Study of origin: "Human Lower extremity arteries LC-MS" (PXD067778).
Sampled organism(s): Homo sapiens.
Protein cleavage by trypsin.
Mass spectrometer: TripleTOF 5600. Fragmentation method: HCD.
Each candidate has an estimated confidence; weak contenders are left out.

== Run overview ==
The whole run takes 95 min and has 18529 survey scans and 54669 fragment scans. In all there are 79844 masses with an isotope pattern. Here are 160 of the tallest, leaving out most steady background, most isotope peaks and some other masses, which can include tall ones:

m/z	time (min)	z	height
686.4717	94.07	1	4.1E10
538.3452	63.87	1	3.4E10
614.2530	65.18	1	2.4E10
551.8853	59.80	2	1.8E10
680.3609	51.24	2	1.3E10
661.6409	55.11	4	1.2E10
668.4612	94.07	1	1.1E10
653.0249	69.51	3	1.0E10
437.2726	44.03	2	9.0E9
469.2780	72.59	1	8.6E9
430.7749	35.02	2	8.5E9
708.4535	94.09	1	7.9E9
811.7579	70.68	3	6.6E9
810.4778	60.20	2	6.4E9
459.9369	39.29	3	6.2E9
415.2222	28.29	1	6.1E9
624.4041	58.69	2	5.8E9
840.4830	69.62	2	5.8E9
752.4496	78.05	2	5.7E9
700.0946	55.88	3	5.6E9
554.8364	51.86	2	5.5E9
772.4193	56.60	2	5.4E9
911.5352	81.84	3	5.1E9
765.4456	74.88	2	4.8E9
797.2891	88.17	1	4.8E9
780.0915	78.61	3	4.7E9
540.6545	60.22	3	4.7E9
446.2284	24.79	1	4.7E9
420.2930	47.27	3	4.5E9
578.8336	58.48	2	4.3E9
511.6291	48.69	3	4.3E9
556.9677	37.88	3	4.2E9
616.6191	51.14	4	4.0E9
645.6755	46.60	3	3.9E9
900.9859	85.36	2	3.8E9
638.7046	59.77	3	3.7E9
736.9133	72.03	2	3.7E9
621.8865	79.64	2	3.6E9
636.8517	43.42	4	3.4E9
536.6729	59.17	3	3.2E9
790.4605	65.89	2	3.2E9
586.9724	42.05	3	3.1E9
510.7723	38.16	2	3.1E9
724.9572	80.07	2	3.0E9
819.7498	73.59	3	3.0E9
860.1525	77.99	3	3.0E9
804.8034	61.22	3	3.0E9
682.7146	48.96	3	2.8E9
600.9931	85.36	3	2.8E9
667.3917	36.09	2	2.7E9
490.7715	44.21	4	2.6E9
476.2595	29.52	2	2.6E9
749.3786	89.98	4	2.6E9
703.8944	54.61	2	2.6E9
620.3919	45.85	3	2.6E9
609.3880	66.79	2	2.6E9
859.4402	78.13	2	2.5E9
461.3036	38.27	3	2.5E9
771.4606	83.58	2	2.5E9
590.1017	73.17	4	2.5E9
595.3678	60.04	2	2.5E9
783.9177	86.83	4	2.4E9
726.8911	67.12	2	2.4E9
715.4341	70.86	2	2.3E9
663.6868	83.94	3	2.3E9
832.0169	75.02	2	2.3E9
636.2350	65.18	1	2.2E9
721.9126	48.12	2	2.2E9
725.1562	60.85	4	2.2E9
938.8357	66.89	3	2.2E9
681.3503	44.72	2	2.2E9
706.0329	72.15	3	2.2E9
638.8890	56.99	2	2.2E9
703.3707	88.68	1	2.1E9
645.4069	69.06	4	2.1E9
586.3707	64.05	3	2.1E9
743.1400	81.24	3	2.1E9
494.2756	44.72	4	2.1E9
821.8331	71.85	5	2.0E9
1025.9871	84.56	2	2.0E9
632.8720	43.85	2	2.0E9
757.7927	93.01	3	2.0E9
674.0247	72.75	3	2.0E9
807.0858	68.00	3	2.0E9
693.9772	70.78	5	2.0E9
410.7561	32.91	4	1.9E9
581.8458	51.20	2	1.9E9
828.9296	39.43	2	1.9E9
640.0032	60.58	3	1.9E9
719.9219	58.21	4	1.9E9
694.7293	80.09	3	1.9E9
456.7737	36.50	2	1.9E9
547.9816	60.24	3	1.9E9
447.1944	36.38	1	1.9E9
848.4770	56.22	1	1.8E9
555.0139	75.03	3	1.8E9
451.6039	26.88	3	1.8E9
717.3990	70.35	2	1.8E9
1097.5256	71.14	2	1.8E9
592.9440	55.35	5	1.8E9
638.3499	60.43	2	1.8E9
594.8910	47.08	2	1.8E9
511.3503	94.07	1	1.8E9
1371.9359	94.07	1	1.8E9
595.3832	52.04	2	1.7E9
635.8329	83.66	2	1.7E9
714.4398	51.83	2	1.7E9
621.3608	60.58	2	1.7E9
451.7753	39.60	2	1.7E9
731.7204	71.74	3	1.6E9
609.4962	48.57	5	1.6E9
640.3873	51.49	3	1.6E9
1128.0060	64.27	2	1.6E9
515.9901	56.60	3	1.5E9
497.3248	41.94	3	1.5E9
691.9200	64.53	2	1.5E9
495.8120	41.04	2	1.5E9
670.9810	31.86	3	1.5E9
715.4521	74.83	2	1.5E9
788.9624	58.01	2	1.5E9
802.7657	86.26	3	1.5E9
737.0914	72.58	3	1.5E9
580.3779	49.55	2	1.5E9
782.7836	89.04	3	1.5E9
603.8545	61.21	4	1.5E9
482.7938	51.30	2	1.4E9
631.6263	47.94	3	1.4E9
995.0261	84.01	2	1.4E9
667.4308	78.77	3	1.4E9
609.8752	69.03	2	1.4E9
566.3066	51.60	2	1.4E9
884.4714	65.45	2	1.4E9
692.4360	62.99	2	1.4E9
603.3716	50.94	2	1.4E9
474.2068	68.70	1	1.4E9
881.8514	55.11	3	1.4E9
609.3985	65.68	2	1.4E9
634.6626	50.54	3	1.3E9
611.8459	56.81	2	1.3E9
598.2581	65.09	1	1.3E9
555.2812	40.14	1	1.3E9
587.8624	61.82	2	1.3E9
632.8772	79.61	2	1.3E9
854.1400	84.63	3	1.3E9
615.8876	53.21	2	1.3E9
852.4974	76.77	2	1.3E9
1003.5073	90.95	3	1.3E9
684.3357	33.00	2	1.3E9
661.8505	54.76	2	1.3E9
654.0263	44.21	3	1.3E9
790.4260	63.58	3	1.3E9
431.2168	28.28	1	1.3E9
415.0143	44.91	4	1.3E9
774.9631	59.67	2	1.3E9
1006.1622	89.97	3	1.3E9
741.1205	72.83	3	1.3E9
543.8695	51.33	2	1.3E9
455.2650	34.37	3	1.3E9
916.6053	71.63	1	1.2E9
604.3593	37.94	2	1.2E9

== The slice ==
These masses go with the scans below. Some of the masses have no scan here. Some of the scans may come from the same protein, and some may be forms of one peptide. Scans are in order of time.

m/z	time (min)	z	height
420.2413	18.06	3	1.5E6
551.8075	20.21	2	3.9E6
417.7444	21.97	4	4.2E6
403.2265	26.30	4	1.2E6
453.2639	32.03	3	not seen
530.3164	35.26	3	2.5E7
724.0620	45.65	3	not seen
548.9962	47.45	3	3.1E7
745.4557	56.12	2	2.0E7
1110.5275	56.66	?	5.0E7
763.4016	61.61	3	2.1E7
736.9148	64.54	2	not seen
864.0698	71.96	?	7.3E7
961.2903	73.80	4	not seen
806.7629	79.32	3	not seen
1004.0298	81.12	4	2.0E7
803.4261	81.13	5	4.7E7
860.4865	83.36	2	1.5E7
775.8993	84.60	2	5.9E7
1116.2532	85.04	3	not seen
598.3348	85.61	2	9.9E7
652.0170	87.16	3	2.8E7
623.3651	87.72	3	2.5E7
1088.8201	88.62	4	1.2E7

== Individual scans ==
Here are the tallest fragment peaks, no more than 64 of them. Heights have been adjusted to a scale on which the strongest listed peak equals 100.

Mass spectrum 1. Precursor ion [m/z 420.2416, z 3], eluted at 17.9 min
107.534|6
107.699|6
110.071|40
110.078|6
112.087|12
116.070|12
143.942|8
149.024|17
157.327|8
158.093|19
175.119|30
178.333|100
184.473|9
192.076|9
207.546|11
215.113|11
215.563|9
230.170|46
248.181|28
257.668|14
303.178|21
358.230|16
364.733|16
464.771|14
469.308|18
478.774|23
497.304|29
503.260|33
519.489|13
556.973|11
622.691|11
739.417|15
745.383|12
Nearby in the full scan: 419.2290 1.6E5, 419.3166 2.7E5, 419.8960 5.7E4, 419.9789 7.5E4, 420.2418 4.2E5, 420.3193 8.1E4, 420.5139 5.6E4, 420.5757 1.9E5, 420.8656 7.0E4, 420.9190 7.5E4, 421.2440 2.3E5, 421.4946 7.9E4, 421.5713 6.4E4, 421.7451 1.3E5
Peak labels: 175.119 -> y1 +R | 303.178 -> y3 +AG | 503.260 -> y5 +AE | 745.383 -> y7 +LE | 358.230 -> b1 +(tmt)-Q | 257.668 -> b2(2+) +R | 478.774 -> b6(2+) | 158.093 -> y1-17 | 215.113 -> y2-17 | 497.304 -> b2-17 | 112.087 -> immonium R-17 | 230.170 -> whole tag
Top hit: (tmt)-QRLEAEAGR
Match confidence: 80%
Lower-ranked matches: another sequence or form - 20%
Source protein: Plectin (PLEC, Q15149), if the peptide is right

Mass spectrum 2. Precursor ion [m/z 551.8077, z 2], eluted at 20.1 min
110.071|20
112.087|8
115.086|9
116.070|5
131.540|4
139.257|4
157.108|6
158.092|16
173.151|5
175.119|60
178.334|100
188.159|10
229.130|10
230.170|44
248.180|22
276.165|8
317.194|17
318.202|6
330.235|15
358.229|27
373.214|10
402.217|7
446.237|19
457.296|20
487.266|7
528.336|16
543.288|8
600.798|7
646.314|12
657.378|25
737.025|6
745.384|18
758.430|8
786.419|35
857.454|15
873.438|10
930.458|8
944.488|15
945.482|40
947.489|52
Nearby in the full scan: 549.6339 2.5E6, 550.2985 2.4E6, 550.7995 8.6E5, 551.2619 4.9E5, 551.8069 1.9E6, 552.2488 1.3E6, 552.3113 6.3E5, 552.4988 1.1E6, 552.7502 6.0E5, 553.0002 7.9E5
Peak labels: 175.119 -> y1 +R | 317.194 -> y3 +AA | 446.237 -> y4 +E | 646.314 -> y6 +AE | 745.384 -> y7 +V | 358.229 -> b1 +(tmt)-Q | 457.296 -> b2 +V | 528.336 -> b3 +A | 657.378 -> b4 +E | 786.419 -> b5 +E | 857.454 -> b6 +A | 157.108 -> y1-18 | 158.092 -> y1-17 | 229.130 -> y2-17 | 330.235 -> a1 | 758.430 -> a5 | 543.288 -> prec-17(2+) | 112.087 -> immonium R-17 | 230.170 -> whole tag
Top hit: (tmt)-QVAEEAAR
Match confidence: 99%
Source protein: Plectin (PLEC, Q15149)

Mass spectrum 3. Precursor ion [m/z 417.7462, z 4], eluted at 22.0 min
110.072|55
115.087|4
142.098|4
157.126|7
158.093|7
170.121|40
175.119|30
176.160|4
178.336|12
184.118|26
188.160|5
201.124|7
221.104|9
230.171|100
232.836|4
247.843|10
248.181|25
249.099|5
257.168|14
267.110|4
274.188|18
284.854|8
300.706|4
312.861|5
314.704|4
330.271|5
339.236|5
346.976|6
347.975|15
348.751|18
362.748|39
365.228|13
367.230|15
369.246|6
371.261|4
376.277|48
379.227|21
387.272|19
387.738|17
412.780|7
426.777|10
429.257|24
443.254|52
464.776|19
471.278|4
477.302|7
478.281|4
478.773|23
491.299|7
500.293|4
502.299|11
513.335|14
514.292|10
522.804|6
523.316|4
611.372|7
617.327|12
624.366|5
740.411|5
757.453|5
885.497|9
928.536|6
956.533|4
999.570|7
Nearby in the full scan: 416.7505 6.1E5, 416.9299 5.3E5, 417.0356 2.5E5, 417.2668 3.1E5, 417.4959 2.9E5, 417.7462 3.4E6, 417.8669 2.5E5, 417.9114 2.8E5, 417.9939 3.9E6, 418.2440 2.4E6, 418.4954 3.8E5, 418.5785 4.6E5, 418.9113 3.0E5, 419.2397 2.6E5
Peak labels: 376.277 -> y1 +K(tmt) | 513.335 -> y2 +H | 314.704 -> b3(2+) +(tmt)-RLE | 379.227 -> b4(2+) +E | 885.497 -> b5 +Q | 443.254 -> b5(2+) | 956.533 -> b6 +A | 478.773 -> b6(2+) | 514.292 -> b7(2+) +A | 624.366 -> y3-17 | 611.372 -> b3-17 | 740.411 -> b4-17 | 110.072 -> immonium H | 230.171 -> whole tag
Top hit: (tmt)-RLEEQAAQHK(tmt)
Match confidence: 99%
Source protein: Plectin (PLEC, Q15149)

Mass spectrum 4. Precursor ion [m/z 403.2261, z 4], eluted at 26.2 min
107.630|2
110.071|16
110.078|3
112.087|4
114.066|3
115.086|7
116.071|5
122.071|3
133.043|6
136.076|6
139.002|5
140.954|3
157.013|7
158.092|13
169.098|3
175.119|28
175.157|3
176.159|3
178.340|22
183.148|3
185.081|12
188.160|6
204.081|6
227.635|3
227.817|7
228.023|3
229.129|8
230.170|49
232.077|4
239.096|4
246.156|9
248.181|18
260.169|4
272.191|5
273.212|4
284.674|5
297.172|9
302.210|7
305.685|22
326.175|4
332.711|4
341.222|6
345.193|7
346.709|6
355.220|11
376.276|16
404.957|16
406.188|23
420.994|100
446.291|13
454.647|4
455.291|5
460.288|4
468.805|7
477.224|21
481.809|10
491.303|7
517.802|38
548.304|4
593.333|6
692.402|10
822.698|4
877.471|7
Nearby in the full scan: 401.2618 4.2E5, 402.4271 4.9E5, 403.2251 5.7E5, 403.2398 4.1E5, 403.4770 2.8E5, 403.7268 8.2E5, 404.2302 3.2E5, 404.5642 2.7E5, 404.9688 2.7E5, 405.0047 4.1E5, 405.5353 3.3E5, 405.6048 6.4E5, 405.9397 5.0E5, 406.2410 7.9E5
Peak labels: 175.119 -> y1 +R | 246.156 -> y2 +A | 406.188 -> y3 +C(cam) | 477.224 -> y4 +A | 227.635 -> b2(2+) +(tmt)-SH | 305.685 -> b3(2+) +R | 355.220 -> b4(2+) +V | 460.288 -> b6(2+) +PL | 517.802 -> b7(2+) +D | 158.092 -> y1-17 | 229.129 -> y2-17 | 593.333 -> b3-17 | 297.172 -> b3-17(2+) | 692.402 -> b4-17 | 346.709 -> b4-17(2+) | 110.071 -> immonium H | 112.087 -> immonium R-17 | 133.043 -> immonium C(cam) | 230.170 -> whole tag
Top hit: (tmt)-SHRVPLDVAC(cam)AR
Match confidence: 99%
Source protein: Plectin (PLEC, Q15149)

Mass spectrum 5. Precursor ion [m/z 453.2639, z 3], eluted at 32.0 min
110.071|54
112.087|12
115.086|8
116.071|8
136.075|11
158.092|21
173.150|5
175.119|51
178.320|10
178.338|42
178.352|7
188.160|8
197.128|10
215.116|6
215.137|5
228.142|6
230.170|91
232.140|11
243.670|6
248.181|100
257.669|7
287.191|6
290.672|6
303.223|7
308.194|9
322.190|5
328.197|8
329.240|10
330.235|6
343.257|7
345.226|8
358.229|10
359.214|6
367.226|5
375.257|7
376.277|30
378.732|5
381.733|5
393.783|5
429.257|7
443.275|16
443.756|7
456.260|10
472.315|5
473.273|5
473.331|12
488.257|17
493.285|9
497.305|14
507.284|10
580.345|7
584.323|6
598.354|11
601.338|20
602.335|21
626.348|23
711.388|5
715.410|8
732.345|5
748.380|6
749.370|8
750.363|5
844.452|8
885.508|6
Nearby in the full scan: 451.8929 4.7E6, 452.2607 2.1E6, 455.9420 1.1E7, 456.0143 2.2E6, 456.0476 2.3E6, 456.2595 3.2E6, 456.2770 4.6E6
Peak labels: 175.119 -> y1 +R | 232.140 -> y2 +G | 345.226 -> y3 +L | 715.410 -> y6 +LEQ | 844.452 -> y7 +E | 358.229 -> b1 +(tmt)-Q | 257.669 -> b2(2+) +R | 322.190 -> b3(2+) +E | 378.732 -> b4(2+) +L | 885.508 -> b5 +E | 507.284 -> b6(2+) +Q | 158.092 -> y1-17 | 215.116 -> y2-17 | 328.197 -> y3-17 | 456.260 -> y4-17 | 584.323 -> y5-18 | 497.305 -> b2-17 | 626.348 -> b3-17 | 330.235 -> a1 | 112.087 -> immonium R-17 | 230.170 -> whole tag
Top hit: (tmt)-QRELEQLGR
Match confidence: 99%
Source protein: Plectin (PLEC, Q15149)

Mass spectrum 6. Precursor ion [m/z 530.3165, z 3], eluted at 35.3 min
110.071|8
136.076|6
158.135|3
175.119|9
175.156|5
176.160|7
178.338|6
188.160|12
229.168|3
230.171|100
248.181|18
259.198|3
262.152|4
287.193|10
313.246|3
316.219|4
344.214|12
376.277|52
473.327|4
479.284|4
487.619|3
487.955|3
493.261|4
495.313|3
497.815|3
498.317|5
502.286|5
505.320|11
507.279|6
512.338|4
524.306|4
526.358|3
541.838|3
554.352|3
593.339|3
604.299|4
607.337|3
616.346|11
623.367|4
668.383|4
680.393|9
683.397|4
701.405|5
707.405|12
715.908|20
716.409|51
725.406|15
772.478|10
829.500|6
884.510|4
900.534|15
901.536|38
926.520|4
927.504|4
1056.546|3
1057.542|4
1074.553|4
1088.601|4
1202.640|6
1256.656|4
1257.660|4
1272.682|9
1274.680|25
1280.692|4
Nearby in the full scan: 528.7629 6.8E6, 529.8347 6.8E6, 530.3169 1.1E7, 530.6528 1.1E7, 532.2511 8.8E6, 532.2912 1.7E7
Peak labels: 376.277 -> y1 +K(tmt) | 505.320 -> y2 +E | 668.383 -> y3 +Y | 725.406 -> y4 +G | 541.838 -> y5(2+) +K(tmt) | 623.367 -> y6(2+) +Y | 344.214 -> b1 +(tmt)-N | 507.279 -> b2 +Y | 607.337 -> b6(2+) | 316.219 -> a1 | 479.284 -> a2 | 136.076 -> immonium Y | 230.171 -> whole tag
Top hit: (tmt)-NYK(tmt)GYEK(tmt)
Match confidence: 99%
Source protein: LIM and SH3 domain protein 1 (LASP1, Q14847) (or a close relative)

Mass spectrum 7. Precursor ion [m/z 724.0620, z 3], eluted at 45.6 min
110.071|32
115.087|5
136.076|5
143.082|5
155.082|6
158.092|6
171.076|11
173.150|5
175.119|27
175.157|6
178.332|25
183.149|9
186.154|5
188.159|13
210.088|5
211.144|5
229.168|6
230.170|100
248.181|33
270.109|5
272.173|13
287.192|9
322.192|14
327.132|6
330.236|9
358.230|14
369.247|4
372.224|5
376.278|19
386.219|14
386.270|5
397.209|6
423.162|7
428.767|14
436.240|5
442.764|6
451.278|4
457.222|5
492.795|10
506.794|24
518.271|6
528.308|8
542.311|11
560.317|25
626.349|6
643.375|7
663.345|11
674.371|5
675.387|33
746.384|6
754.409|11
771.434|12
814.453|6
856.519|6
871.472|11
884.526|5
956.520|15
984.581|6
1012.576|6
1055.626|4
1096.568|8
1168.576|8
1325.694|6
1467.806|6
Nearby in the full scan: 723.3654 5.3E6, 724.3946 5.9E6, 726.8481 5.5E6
Peak labels: 175.119 -> y1 +R | 560.317 -> y5 | 746.384 -> y7 +AD | 956.520 -> y9 +PL | 386.270 -> b1 +(tmt)-R | 643.375 -> b3 +QE | 322.192 -> b3(2+) | 771.434 -> b4 +Q | 386.219 -> b4(2+) | 884.526 -> b5 +I | 442.764 -> b5(2+) | 1012.576 -> b6 +Q | 506.794 -> b6(2+) | 542.311 -> b7(2+) +A | 158.092 -> y1-17 | 626.349 -> b3-17 | 754.409 -> b4-17 | 856.519 -> a5 | 984.581 -> a6 | 397.209 -> internal PLAD | 230.170 -> whole tag
Top hit: (tmt)-RQEQIQAMPLADSQAVR
Match confidence: 99%
Source protein: Plectin (PLEC, Q15149)

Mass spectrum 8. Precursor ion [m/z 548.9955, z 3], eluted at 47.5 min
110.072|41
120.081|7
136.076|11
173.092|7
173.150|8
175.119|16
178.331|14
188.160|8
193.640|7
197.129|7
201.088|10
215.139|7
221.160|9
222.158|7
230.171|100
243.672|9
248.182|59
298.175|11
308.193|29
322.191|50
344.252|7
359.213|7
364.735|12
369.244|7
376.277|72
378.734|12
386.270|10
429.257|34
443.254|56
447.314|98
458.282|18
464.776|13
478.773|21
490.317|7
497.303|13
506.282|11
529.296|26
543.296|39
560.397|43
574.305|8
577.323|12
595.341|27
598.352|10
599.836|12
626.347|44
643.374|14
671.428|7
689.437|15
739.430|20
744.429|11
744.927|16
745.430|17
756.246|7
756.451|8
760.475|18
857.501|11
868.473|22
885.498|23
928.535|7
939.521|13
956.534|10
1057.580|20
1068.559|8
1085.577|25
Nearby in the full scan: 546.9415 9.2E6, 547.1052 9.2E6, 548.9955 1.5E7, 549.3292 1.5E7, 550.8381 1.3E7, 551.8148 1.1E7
Peak labels: 376.277 -> y1 +K(tmt) | 447.314 -> y2 +A | 560.397 -> y3 +L | 689.437 -> y4 +E | 760.475 -> y5 +A | 386.270 -> b1 +(tmt)-R | 193.640 -> b1(2+) | 643.374 -> b3 +QE | 322.191 -> b3(2+) | 756.451 -> b4 +L | 378.734 -> b4(2+) | 885.498 -> b5 +E | 443.254 -> b5(2+) | 956.534 -> b6 +A | 478.773 -> b6(2+) | 1085.577 -> b7 +E | 543.296 -> b7(2+) | 599.836 -> b8(2+) +L | 671.428 -> y4-18 | 497.303 -> b2-17 | 626.347 -> b3-17 | 739.430 -> b4-17 | 868.473 -> b5-17 | 939.521 -> b6-17 | 1068.559 -> b7-17 | 857.501 -> a5 | 1057.580 -> a7 | 173.092 -> internal EA-28 | 201.088 -> internal EA | 230.171 -> whole tag
Top hit: (tmt)-RQELEAELAK(tmt)
Match confidence: 99%
Source protein: Plectin (PLEC, Q15149)

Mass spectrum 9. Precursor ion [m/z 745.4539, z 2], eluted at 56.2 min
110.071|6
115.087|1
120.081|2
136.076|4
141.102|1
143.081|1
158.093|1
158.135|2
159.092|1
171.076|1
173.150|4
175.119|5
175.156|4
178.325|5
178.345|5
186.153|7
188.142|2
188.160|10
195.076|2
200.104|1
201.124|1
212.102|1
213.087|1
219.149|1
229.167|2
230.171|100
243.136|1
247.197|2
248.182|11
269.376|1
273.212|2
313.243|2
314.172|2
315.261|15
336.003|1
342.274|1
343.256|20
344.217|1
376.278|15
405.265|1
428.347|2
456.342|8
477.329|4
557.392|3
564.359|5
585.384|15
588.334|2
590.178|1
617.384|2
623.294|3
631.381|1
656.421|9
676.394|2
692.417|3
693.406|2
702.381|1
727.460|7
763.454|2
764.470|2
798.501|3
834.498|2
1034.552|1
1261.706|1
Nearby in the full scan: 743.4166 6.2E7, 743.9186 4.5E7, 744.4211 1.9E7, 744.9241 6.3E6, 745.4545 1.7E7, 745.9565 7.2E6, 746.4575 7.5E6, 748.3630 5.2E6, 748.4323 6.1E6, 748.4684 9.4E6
Peak labels: 376.278 -> y1 +K(tmt) | 477.329 -> y2 +T | 564.359 -> y3 +S | 692.417 -> y4 +Q | 763.454 -> y5 +A | 834.498 -> y6 +A | 343.256 -> b1 +(tmt)-L | 456.342 -> b2 +L | 585.384 -> b3 +E | 656.421 -> b4 +A | 727.460 -> b5 +A | 798.501 -> b6 +A | 315.261 -> a1 | 428.347 -> a2 | 557.392 -> a3 | 314.172 -> internal LEA | 230.171 -> whole tag
Top hit: (tmt)-LLEAAAQSTK(tmt)
Match confidence: 99%
Source protein: Plectin (PLEC, Q15149)

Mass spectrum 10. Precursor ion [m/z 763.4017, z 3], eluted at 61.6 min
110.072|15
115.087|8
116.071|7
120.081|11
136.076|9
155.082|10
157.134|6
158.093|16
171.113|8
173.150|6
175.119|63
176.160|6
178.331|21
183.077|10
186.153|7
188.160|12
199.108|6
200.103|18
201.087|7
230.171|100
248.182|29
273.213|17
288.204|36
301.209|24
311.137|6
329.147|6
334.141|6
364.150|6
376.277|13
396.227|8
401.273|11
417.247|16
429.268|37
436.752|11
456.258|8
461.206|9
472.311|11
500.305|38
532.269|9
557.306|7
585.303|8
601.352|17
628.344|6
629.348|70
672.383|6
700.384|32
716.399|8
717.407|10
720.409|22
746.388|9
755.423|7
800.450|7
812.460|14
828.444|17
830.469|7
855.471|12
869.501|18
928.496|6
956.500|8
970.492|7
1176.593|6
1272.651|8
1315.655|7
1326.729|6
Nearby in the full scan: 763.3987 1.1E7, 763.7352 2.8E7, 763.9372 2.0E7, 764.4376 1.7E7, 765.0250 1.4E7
Peak labels: 175.119 -> y1 +R | 288.204 -> y2 +L | 417.247 -> y3 +E | 532.269 -> y4 +D | 436.752 -> y7(2+) +ALR | 301.209 -> b1 +(tmt)-A | 429.268 -> b2 +Q | 500.305 -> b3 +A | 629.348 -> b4 +E | 700.384 -> b5 +A | 828.444 -> b6 +Q | 956.500 -> b7 +Q | 158.093 -> y1-17 | 855.471 -> y7-17 | 970.492 -> y8-17 | 273.213 -> a1 | 401.273 -> a2 | 472.311 -> a3 | 601.352 -> a4 | 800.450 -> a6 | 171.113 -> internal PT-28 | 183.077 -> internal AE-18 | 199.108 -> internal PT | 200.103 -> internal QA | 201.087 -> internal AE | 311.137 -> internal QAE-18 | 329.147 -> internal QAE | 334.141 -> internal FDA | 364.150 -> internal TFD | 456.258 -> internal DALR | 461.206 -> internal PTFD | 120.081 -> immonium F | 230.171 -> whole tag
Top hit: (tmt)-AQAEAQQPTFDALRDELR
Match confidence: 99%
Source protein: Plectin (PLEC, Q15149)

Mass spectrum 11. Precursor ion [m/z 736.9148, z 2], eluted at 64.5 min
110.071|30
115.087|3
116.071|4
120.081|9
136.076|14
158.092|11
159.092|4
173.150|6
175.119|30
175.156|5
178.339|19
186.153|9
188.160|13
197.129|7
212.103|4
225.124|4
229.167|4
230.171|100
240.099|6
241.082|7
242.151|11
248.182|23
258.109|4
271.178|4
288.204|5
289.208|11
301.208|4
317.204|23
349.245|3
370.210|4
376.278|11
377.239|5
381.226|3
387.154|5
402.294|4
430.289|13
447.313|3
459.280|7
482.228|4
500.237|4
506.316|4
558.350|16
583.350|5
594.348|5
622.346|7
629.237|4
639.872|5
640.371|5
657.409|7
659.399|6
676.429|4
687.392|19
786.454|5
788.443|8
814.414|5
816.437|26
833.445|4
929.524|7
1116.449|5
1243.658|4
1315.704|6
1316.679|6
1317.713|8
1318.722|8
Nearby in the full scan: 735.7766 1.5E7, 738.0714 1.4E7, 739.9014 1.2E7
Peak labels: 175.119 -> y1 +R | 288.204 -> y2 +L | 657.409 -> y5 +LQQ | 786.454 -> y6 +E | 317.204 -> b1 +(tmt)-S | 430.289 -> b2 +I | 558.350 -> b3 +Q | 687.392 -> b4 +E | 816.437 -> b5 +E | 929.524 -> b6 +L | 158.092 -> y1-17 | 271.178 -> y2-17 | 289.208 -> a1 | 402.294 -> a2 | 659.399 -> a4 | 788.443 -> a5 | 370.210 -> internal LQQ | 387.154 -> internal QEE | 500.237 -> internal IQEE | 230.171 -> whole tag
Top hit: (tmt)-SIQEELQQLR
Match confidence: 90%
Source protein: Plectin (PLEC, Q15149)

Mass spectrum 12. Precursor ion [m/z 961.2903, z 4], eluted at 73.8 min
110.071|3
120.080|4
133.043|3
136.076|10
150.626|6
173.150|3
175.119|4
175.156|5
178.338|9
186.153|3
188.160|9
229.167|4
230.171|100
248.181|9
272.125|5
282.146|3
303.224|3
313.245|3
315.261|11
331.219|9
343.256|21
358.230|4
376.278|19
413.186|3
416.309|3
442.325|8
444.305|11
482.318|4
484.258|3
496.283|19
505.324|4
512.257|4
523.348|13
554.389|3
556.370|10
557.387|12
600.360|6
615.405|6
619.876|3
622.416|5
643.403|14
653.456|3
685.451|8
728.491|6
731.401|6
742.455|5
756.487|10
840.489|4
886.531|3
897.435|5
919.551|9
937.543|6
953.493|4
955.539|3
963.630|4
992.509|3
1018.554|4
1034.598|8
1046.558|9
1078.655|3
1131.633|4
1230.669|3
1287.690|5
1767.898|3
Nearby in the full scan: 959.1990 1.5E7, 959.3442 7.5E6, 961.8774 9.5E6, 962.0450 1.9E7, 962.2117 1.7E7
Peak labels: 376.278 -> y1 +K(tmt) | 505.324 -> y2 +E | 963.630 -> y4 +TK(tmt) | 482.318 -> y4(2+) | 1078.655 -> y5 +D | 919.551 -> y12(2+) | 1018.554 -> y24(3+) | 1287.690 -> b10 | 133.043 -> immonium C(cam) | 136.076 -> immonium Y | 230.171 -> whole tag
Top hit: (tmt)-DLSELGSVRTLLQGSGC(cam)LAGIYLEDTK(tmt)EK(tmt) selected as M+2
Match confidence: 70%
Lower-ranked matches: another sequence or form - 30%
Source protein: Plectin (PLEC, Q15149), if the peptide is right

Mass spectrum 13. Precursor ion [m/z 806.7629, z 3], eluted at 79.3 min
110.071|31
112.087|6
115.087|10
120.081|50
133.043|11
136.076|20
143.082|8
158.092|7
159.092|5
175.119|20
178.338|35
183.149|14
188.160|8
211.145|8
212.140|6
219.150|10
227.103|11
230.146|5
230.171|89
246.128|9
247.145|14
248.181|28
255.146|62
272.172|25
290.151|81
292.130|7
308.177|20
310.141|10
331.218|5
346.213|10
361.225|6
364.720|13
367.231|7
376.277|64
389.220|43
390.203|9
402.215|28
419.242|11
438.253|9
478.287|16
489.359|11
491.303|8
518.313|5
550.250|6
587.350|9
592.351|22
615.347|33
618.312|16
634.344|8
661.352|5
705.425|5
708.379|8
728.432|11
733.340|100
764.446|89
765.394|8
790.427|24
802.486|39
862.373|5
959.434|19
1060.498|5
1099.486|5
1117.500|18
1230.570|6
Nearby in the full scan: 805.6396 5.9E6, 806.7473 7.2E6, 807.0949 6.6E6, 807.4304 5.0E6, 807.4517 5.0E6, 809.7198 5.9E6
Peak labels: 376.277 -> y1 +K(tmt) | 491.303 -> y2 +D | 592.351 -> y3 +T | 705.425 -> y4 +L | 802.486 -> y5 +P | 390.203 -> b1 +(tmt)-C(cam) | 618.312 -> b3 +VE | 733.340 -> b4 +D | 959.434 -> b6 +PE | 1060.498 -> b7 +T | 1117.500 -> b8 +G | 1230.570 -> b9 +L | 1099.486 -> b8-18 | 133.043 -> immonium C(cam) | 230.171 -> whole tag
Top hit: (tmt)-C(cam)VEDPETGLC(cam)LLPLTDK(tmt)
Match confidence: 99%
Source protein: Plectin (PLEC, Q15149)

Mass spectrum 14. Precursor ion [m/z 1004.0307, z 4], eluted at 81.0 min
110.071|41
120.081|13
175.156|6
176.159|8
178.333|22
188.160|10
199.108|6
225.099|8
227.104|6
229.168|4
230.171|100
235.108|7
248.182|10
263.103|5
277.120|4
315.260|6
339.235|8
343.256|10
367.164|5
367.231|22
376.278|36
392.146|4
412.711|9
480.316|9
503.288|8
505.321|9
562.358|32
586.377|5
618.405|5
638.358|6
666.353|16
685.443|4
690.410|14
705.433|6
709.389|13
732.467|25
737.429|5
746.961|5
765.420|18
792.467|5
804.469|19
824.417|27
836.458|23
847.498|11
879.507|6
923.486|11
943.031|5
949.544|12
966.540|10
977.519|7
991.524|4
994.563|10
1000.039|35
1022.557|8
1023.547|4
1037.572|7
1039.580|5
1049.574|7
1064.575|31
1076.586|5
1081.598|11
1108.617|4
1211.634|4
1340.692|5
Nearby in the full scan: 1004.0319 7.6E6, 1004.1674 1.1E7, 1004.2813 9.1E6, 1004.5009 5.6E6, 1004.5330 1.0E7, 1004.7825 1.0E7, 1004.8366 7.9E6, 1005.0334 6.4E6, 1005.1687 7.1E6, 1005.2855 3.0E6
Peak labels: 376.278 -> y1 +K(tmt) | 562.358 -> y2 +W | 732.467 -> y4 +GI | 847.498 -> y5 +D | 994.563 -> y6 +F | 1081.598 -> y7 +S | 367.231 -> b1 +(tmt)-H | 480.316 -> b2 +L | 709.389 -> b4 +ND | 824.417 -> b5 +D | 412.711 -> b5(2+) | 923.486 -> b6 +V | 1022.557 -> b7 +V | 690.410 -> b8(2+) +K(tmt) | 746.961 -> b9(2+) +I | 804.469 -> b10(2+) +D | 1000.039 -> b13(2+) +FED | 1049.574 -> b14(2+) +V | 1064.575 -> y7-17 | 991.524 -> b13-17(2+) | 339.235 -> a1 | 199.108 -> internal EP-28 | 225.099 -> internal HS | 227.104 -> internal EP | 235.108 -> internal SF | 263.103 -> internal DF | 277.120 -> internal FE | 392.146 -> internal DFE | 586.377 -> internal K(tmt)ID | 110.071 -> immonium H | 120.081 -> immonium F | 230.171 -> whole tag
Top hit: (tmt)-HLNDDVVK(tmt)IDFEDVIAEPEGTHSFDGIWK(tmt)
Match confidence: 99%
Source protein: Caveolin-1 (CAV1, Q03135)

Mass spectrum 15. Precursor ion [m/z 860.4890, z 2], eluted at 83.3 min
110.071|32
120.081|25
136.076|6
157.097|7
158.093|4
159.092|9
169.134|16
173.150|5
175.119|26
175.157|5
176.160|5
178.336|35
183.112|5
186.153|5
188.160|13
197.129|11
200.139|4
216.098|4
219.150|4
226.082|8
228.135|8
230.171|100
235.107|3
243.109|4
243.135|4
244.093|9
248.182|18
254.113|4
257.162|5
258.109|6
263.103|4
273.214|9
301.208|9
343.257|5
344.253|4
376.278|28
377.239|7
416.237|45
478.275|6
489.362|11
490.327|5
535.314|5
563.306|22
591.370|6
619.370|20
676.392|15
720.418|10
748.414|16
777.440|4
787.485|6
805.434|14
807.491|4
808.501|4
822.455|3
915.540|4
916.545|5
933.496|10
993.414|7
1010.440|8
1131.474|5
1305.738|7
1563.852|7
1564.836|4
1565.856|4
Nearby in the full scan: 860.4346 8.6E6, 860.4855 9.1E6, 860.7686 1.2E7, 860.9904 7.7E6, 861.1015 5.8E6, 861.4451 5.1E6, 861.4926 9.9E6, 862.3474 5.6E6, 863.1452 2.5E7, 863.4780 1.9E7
Peak labels: 175.119 -> y1 +R | 478.275 -> y4 +GFV | 591.370 -> y5 +L | 787.485 -> y7 +PV | 915.540 -> y8 +Q | 301.208 -> b1 +(tmt)-A | 416.237 -> b2 +D | 563.306 -> b3 +F | 676.392 -> b4 +L | 805.434 -> b5 +E | 933.496 -> b6 +Q | 158.093 -> y1-17 | 257.162 -> y2-17 | 273.214 -> a1 | 535.314 -> a3 | 777.440 -> a5 | 120.081 -> immonium F | 230.171 -> whole tag
Top hit: (tmt)-ADFLEQPVLGFVR
Match confidence: 99%
Source protein: Band 3 anion transport protein (SLC4A1, P02730)

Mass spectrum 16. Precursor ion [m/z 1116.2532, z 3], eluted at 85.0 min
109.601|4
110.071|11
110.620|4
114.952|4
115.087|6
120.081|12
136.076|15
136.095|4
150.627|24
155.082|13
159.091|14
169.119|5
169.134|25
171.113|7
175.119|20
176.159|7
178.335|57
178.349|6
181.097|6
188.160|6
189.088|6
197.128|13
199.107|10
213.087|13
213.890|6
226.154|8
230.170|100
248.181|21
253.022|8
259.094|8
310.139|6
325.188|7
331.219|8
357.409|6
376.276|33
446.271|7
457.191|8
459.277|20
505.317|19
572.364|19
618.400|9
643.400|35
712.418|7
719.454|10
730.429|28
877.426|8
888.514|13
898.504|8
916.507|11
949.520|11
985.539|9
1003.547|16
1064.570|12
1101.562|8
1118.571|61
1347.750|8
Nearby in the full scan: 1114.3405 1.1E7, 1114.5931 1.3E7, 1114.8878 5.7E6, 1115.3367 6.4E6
Peak labels: 376.276 -> y1 +K(tmt) | 505.317 -> y2 +E | 618.400 -> y3 +L | 719.454 -> y4 +T | 1064.570 -> y7 +DTE | 1347.750 -> y10 +GIL | 331.219 -> b1 +(tmt)-T | 459.277 -> b2 +Q | 572.364 -> b3 +L | 643.400 -> b4 +A | 730.429 -> b5 +S | 916.507 -> b6 +W | 1003.547 -> b7 +S | 1118.571 -> b8 +D | 712.418 -> b5-18 | 898.504 -> b6-18 | 985.539 -> b7-18 | 1101.562 -> b8-17 | 888.514 -> a6 | 155.082 -> internal GP | 169.134 -> internal PV-28 | 171.113 -> internal VA | 181.097 -> internal PT-18 | 197.128 -> internal PV | 199.107 -> internal PT | 213.087 -> internal DP | 259.094 -> internal EE | 325.188 -> internal GPVA | 457.191 -> internal PTEE | 159.091 -> immonium W | 230.170 -> whole tag
Top hit: (tmt)-TQLASWSDPTEETGPVAGILDTETLEK(tmt)
Match confidence: 99%
Source protein: Plectin (PLEC, Q15149)

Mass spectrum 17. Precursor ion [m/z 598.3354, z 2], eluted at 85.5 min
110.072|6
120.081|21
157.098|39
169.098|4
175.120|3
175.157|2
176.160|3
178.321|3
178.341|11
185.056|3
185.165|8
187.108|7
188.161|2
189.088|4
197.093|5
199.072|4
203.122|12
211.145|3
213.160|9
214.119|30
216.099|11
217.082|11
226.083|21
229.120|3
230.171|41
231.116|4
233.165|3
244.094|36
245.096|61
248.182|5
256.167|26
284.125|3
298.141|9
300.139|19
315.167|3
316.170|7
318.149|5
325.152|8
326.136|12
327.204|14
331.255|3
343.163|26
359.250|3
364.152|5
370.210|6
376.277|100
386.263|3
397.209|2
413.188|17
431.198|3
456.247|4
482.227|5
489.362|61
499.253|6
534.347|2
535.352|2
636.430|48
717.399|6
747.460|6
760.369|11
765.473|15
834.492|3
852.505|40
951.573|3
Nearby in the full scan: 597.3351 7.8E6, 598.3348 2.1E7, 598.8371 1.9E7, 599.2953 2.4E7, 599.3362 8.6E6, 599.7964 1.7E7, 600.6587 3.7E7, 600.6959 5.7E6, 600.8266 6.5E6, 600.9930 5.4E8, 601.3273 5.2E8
Peak labels: 376.277 -> y1 +K(tmt) | 489.362 -> y2 +L | 636.430 -> y3 +F | 765.473 -> y4 +E | 852.505 -> y5 +S | 951.573 -> y6 +V | 245.096 -> b2 +(ac)-AM | 431.198 -> b4 +VS | 359.250 -> y1-17 | 747.460 -> y4-18 | 834.492 -> y5-18 | 413.188 -> b4-18 | 316.170 -> a3 | 169.098 -> internal VS-18 | 187.108 -> internal VS | 189.088 -> internal SE-28 | 199.072 -> internal SE-18 | 203.122 -> internal MV-28 | 217.082 -> internal SE | 231.116 -> internal MV | 300.139 -> internal MVS-18 | 318.149 -> internal MVS | 364.152 -> internal SEF | 120.081 -> immonium F | 230.171 -> whole tag
Top hit: (ac)-AMVSEFLK(tmt)
Match confidence: 99%
Source protein: Annexin A1 (ANXA1, P04083)

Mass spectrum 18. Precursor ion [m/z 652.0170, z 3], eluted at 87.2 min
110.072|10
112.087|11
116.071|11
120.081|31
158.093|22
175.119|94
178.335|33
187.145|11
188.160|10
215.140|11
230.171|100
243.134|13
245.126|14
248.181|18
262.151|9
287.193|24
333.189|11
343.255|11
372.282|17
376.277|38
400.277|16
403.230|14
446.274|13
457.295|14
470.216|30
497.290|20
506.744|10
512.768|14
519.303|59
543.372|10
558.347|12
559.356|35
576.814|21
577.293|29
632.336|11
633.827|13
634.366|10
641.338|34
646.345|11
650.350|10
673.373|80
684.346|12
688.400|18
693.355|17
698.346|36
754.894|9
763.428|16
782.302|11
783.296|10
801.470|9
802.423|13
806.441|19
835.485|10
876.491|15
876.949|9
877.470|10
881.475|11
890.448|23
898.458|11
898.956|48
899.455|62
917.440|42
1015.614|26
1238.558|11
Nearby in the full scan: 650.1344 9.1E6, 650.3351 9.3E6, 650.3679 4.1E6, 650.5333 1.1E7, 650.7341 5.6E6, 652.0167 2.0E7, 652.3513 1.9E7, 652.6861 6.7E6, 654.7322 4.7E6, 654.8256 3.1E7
Peak labels: 175.119 -> y1 +R | 262.151 -> y2 +S | 333.189 -> y3 +A | 446.274 -> y4 +L | 559.356 -> y5 +I | 688.400 -> y6 +E | 1015.614 -> y9 +TLI | 576.814 -> y10(2+) +D(na) | 641.338 -> y11(2+) +E | 287.193 -> b1 +(tmt)-G | 400.277 -> b2 +L | 457.295 -> b3 +G | 558.347 -> b4 +T | 673.373 -> b5 +D | 802.423 -> b6 +E | 158.093 -> y1-17 | 245.126 -> y2-17 | 632.336 -> y11-18(2+) | 372.282 -> a2 | 646.345 -> prec-17(3+) | 112.087 -> immonium R-17 | 230.171 -> whole tag
Top hit: (tmt)-GLGTDEDTLIEILASR plus a sodium ion in place of a proton (+21.982 Da), site not determined
Match confidence: 90%
Source protein: Annexin A1 (ANXA1, P04083)

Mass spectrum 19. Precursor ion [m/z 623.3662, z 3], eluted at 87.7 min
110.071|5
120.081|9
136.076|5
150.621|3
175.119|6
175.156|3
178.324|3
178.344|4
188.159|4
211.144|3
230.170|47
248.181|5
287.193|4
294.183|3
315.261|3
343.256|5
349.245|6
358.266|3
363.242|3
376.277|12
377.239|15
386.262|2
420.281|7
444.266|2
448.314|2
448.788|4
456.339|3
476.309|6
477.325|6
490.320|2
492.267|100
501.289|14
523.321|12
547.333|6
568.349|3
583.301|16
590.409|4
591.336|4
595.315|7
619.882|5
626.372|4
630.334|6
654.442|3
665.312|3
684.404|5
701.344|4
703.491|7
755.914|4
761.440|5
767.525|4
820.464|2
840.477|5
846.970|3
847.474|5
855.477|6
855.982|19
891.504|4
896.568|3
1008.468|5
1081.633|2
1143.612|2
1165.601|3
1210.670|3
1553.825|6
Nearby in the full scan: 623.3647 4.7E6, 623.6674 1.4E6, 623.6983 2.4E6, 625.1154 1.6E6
Peak labels: 376.277 -> y1 +K(tmt) | 477.325 -> y2 +T | 590.409 -> y3 +L | 703.491 -> y4 +I | 619.882 -> y9(2+) | 684.404 -> y10(2+) +E | 287.193 -> b1 +(tmt)-G | 386.262 -> b2 +V | 501.289 -> b3 +D | 630.334 -> b4 +E | 1165.601 -> b9 | 358.266 -> a2 | 230.170 -> whole tag
Top hit: (tmt)-GVDEATIIDILTK(tmt) plus a sodium ion in place of a proton (+21.982 Da), site not determined
Match confidence: 90%
Source protein: Annexin A1 (ANXA1, P04083)

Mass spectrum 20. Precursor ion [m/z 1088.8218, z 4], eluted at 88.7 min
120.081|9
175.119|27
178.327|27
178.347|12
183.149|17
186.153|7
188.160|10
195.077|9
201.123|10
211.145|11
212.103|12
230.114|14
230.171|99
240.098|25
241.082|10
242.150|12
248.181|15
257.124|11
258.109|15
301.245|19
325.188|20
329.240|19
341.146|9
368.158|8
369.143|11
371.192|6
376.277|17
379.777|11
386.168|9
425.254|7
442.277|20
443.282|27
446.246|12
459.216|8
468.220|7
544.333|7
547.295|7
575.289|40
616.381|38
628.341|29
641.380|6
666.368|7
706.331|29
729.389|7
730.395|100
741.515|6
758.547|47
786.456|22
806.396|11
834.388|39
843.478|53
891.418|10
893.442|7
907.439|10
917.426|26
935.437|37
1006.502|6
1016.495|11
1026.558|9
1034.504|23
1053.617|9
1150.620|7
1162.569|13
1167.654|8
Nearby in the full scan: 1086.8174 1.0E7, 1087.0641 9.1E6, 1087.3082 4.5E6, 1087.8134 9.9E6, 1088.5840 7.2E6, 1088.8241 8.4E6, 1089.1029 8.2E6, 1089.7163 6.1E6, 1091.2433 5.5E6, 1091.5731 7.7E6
Peak labels: 175.119 -> y1 +R | 616.381 -> y5 | 446.246 -> b2 +(tmt)-SE | 575.289 -> b3 +E | 706.331 -> b4 +M | 834.388 -> b5 +Q | 935.437 -> b6 +T | 1034.504 -> b7 +V | 1162.569 -> b8 +Q | 917.426 -> b6-18 | 1016.495 -> b7-18 | 547.295 -> a3 | 806.396 -> a5 | 907.439 -> a6 | 368.158 -> internal QQE-18 | 371.192 -> internal EQL | 386.168 -> internal QQE | 120.081 -> immonium F | 230.171 -> whole tag
Top hit: (tmt)-SEEMQTVQQEQLLQETQALQQSFLSEK(tmt)DSLLQR selected as M+1
Match confidence: 85%
Lower-ranked matches: another sequence or form - 15%
Source protein: Plectin (PLEC, Q15149)

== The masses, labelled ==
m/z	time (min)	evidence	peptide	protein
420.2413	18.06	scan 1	(tmt)-QRLEAEAGR (uncertain)	PLEC, if the peptide is right
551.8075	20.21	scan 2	(tmt)-QVAEEAAR	PLEC
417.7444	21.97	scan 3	(tmt)-RLEEQAAQHK(tmt)	PLEC
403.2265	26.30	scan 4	(tmt)-SHRVPLDVAC(cam)AR	PLEC
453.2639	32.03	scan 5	(tmt)-QRELEQLGR	PLEC
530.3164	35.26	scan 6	(tmt)-NYK(tmt)GYEK(tmt)	LASP1 (or a close relative)
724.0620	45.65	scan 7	(tmt)-RQEQIQAMPLADSQAVR	PLEC
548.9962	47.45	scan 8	(tmt)-RQELEAELAK(tmt)	PLEC
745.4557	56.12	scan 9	(tmt)-LLEAAAQSTK(tmt)	PLEC
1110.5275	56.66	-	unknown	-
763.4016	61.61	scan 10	(tmt)-AQAEAQQPTFDALRDELR	PLEC
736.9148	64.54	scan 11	(tmt)-SIQEELQQLR	PLEC
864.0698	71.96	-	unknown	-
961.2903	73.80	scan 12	(tmt)-DLSELGSVRTLLQGSGC(cam)LAGIYLEDTK(tmt)EK(tmt) selected as M+2 (uncertain)	PLEC, if the peptide is right
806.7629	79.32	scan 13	(tmt)-C(cam)VEDPETGLC(cam)LLPLTDK(tmt)	PLEC
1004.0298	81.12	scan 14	(tmt)-HLNDDVVK(tmt)IDFEDVIAEPEGTHSFDGIWK(tmt)	CAV1
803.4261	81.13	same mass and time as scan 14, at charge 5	(tmt)-HLNDDVVK(tmt)IDFEDVIAEPEGTHSFDGIWK(tmt)	CAV1
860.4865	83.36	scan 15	(tmt)-ADFLEQPVLGFVR	SLC4A1
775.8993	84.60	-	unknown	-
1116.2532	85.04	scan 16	(tmt)-TQLASWSDPTEETGPVAGILDTETLEK(tmt)	PLEC
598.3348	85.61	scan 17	(ac)-AMVSEFLK(tmt)	ANXA1
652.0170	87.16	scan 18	(tmt)-GLGTDEDTLIEILASR with a sodium ion in place of a proton (+21.982 Da) (unlocalised)	ANXA1
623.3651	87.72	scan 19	(tmt)-GVDEATIIDILTK(tmt) with a sodium ion in place of a proton (+21.982 Da); the site is not settled	ANXA1
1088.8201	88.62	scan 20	(tmt)-SEEMQTVQQEQLLQETQALQQSFLSEK(tmt)DSLLQR selected as M+1	PLEC

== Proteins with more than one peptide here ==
- Scans 2, 3, 4, 5, 7, 8, 9, 10, 11, 13, 16 and 20: 12 peptides of Plectin (PLEC, Q15149). These scans cover residues 1274-1291, 1336-1344, 1366-1382, 1554-1563, 1887-1896, 2016-2025, 2412-2419, 2610-2642, 3008-3024, 3286-3297, 4402-4428 and 4600-4609 of its 4684 residues. Scans 1 and 12 may belong here too.
- Scans 17, 18 and 19: 3 peptides of Annexin A1 (ANXA1, P04083). These scans cover residues 2-9, 59-71 and 129-144 of its 346 residues.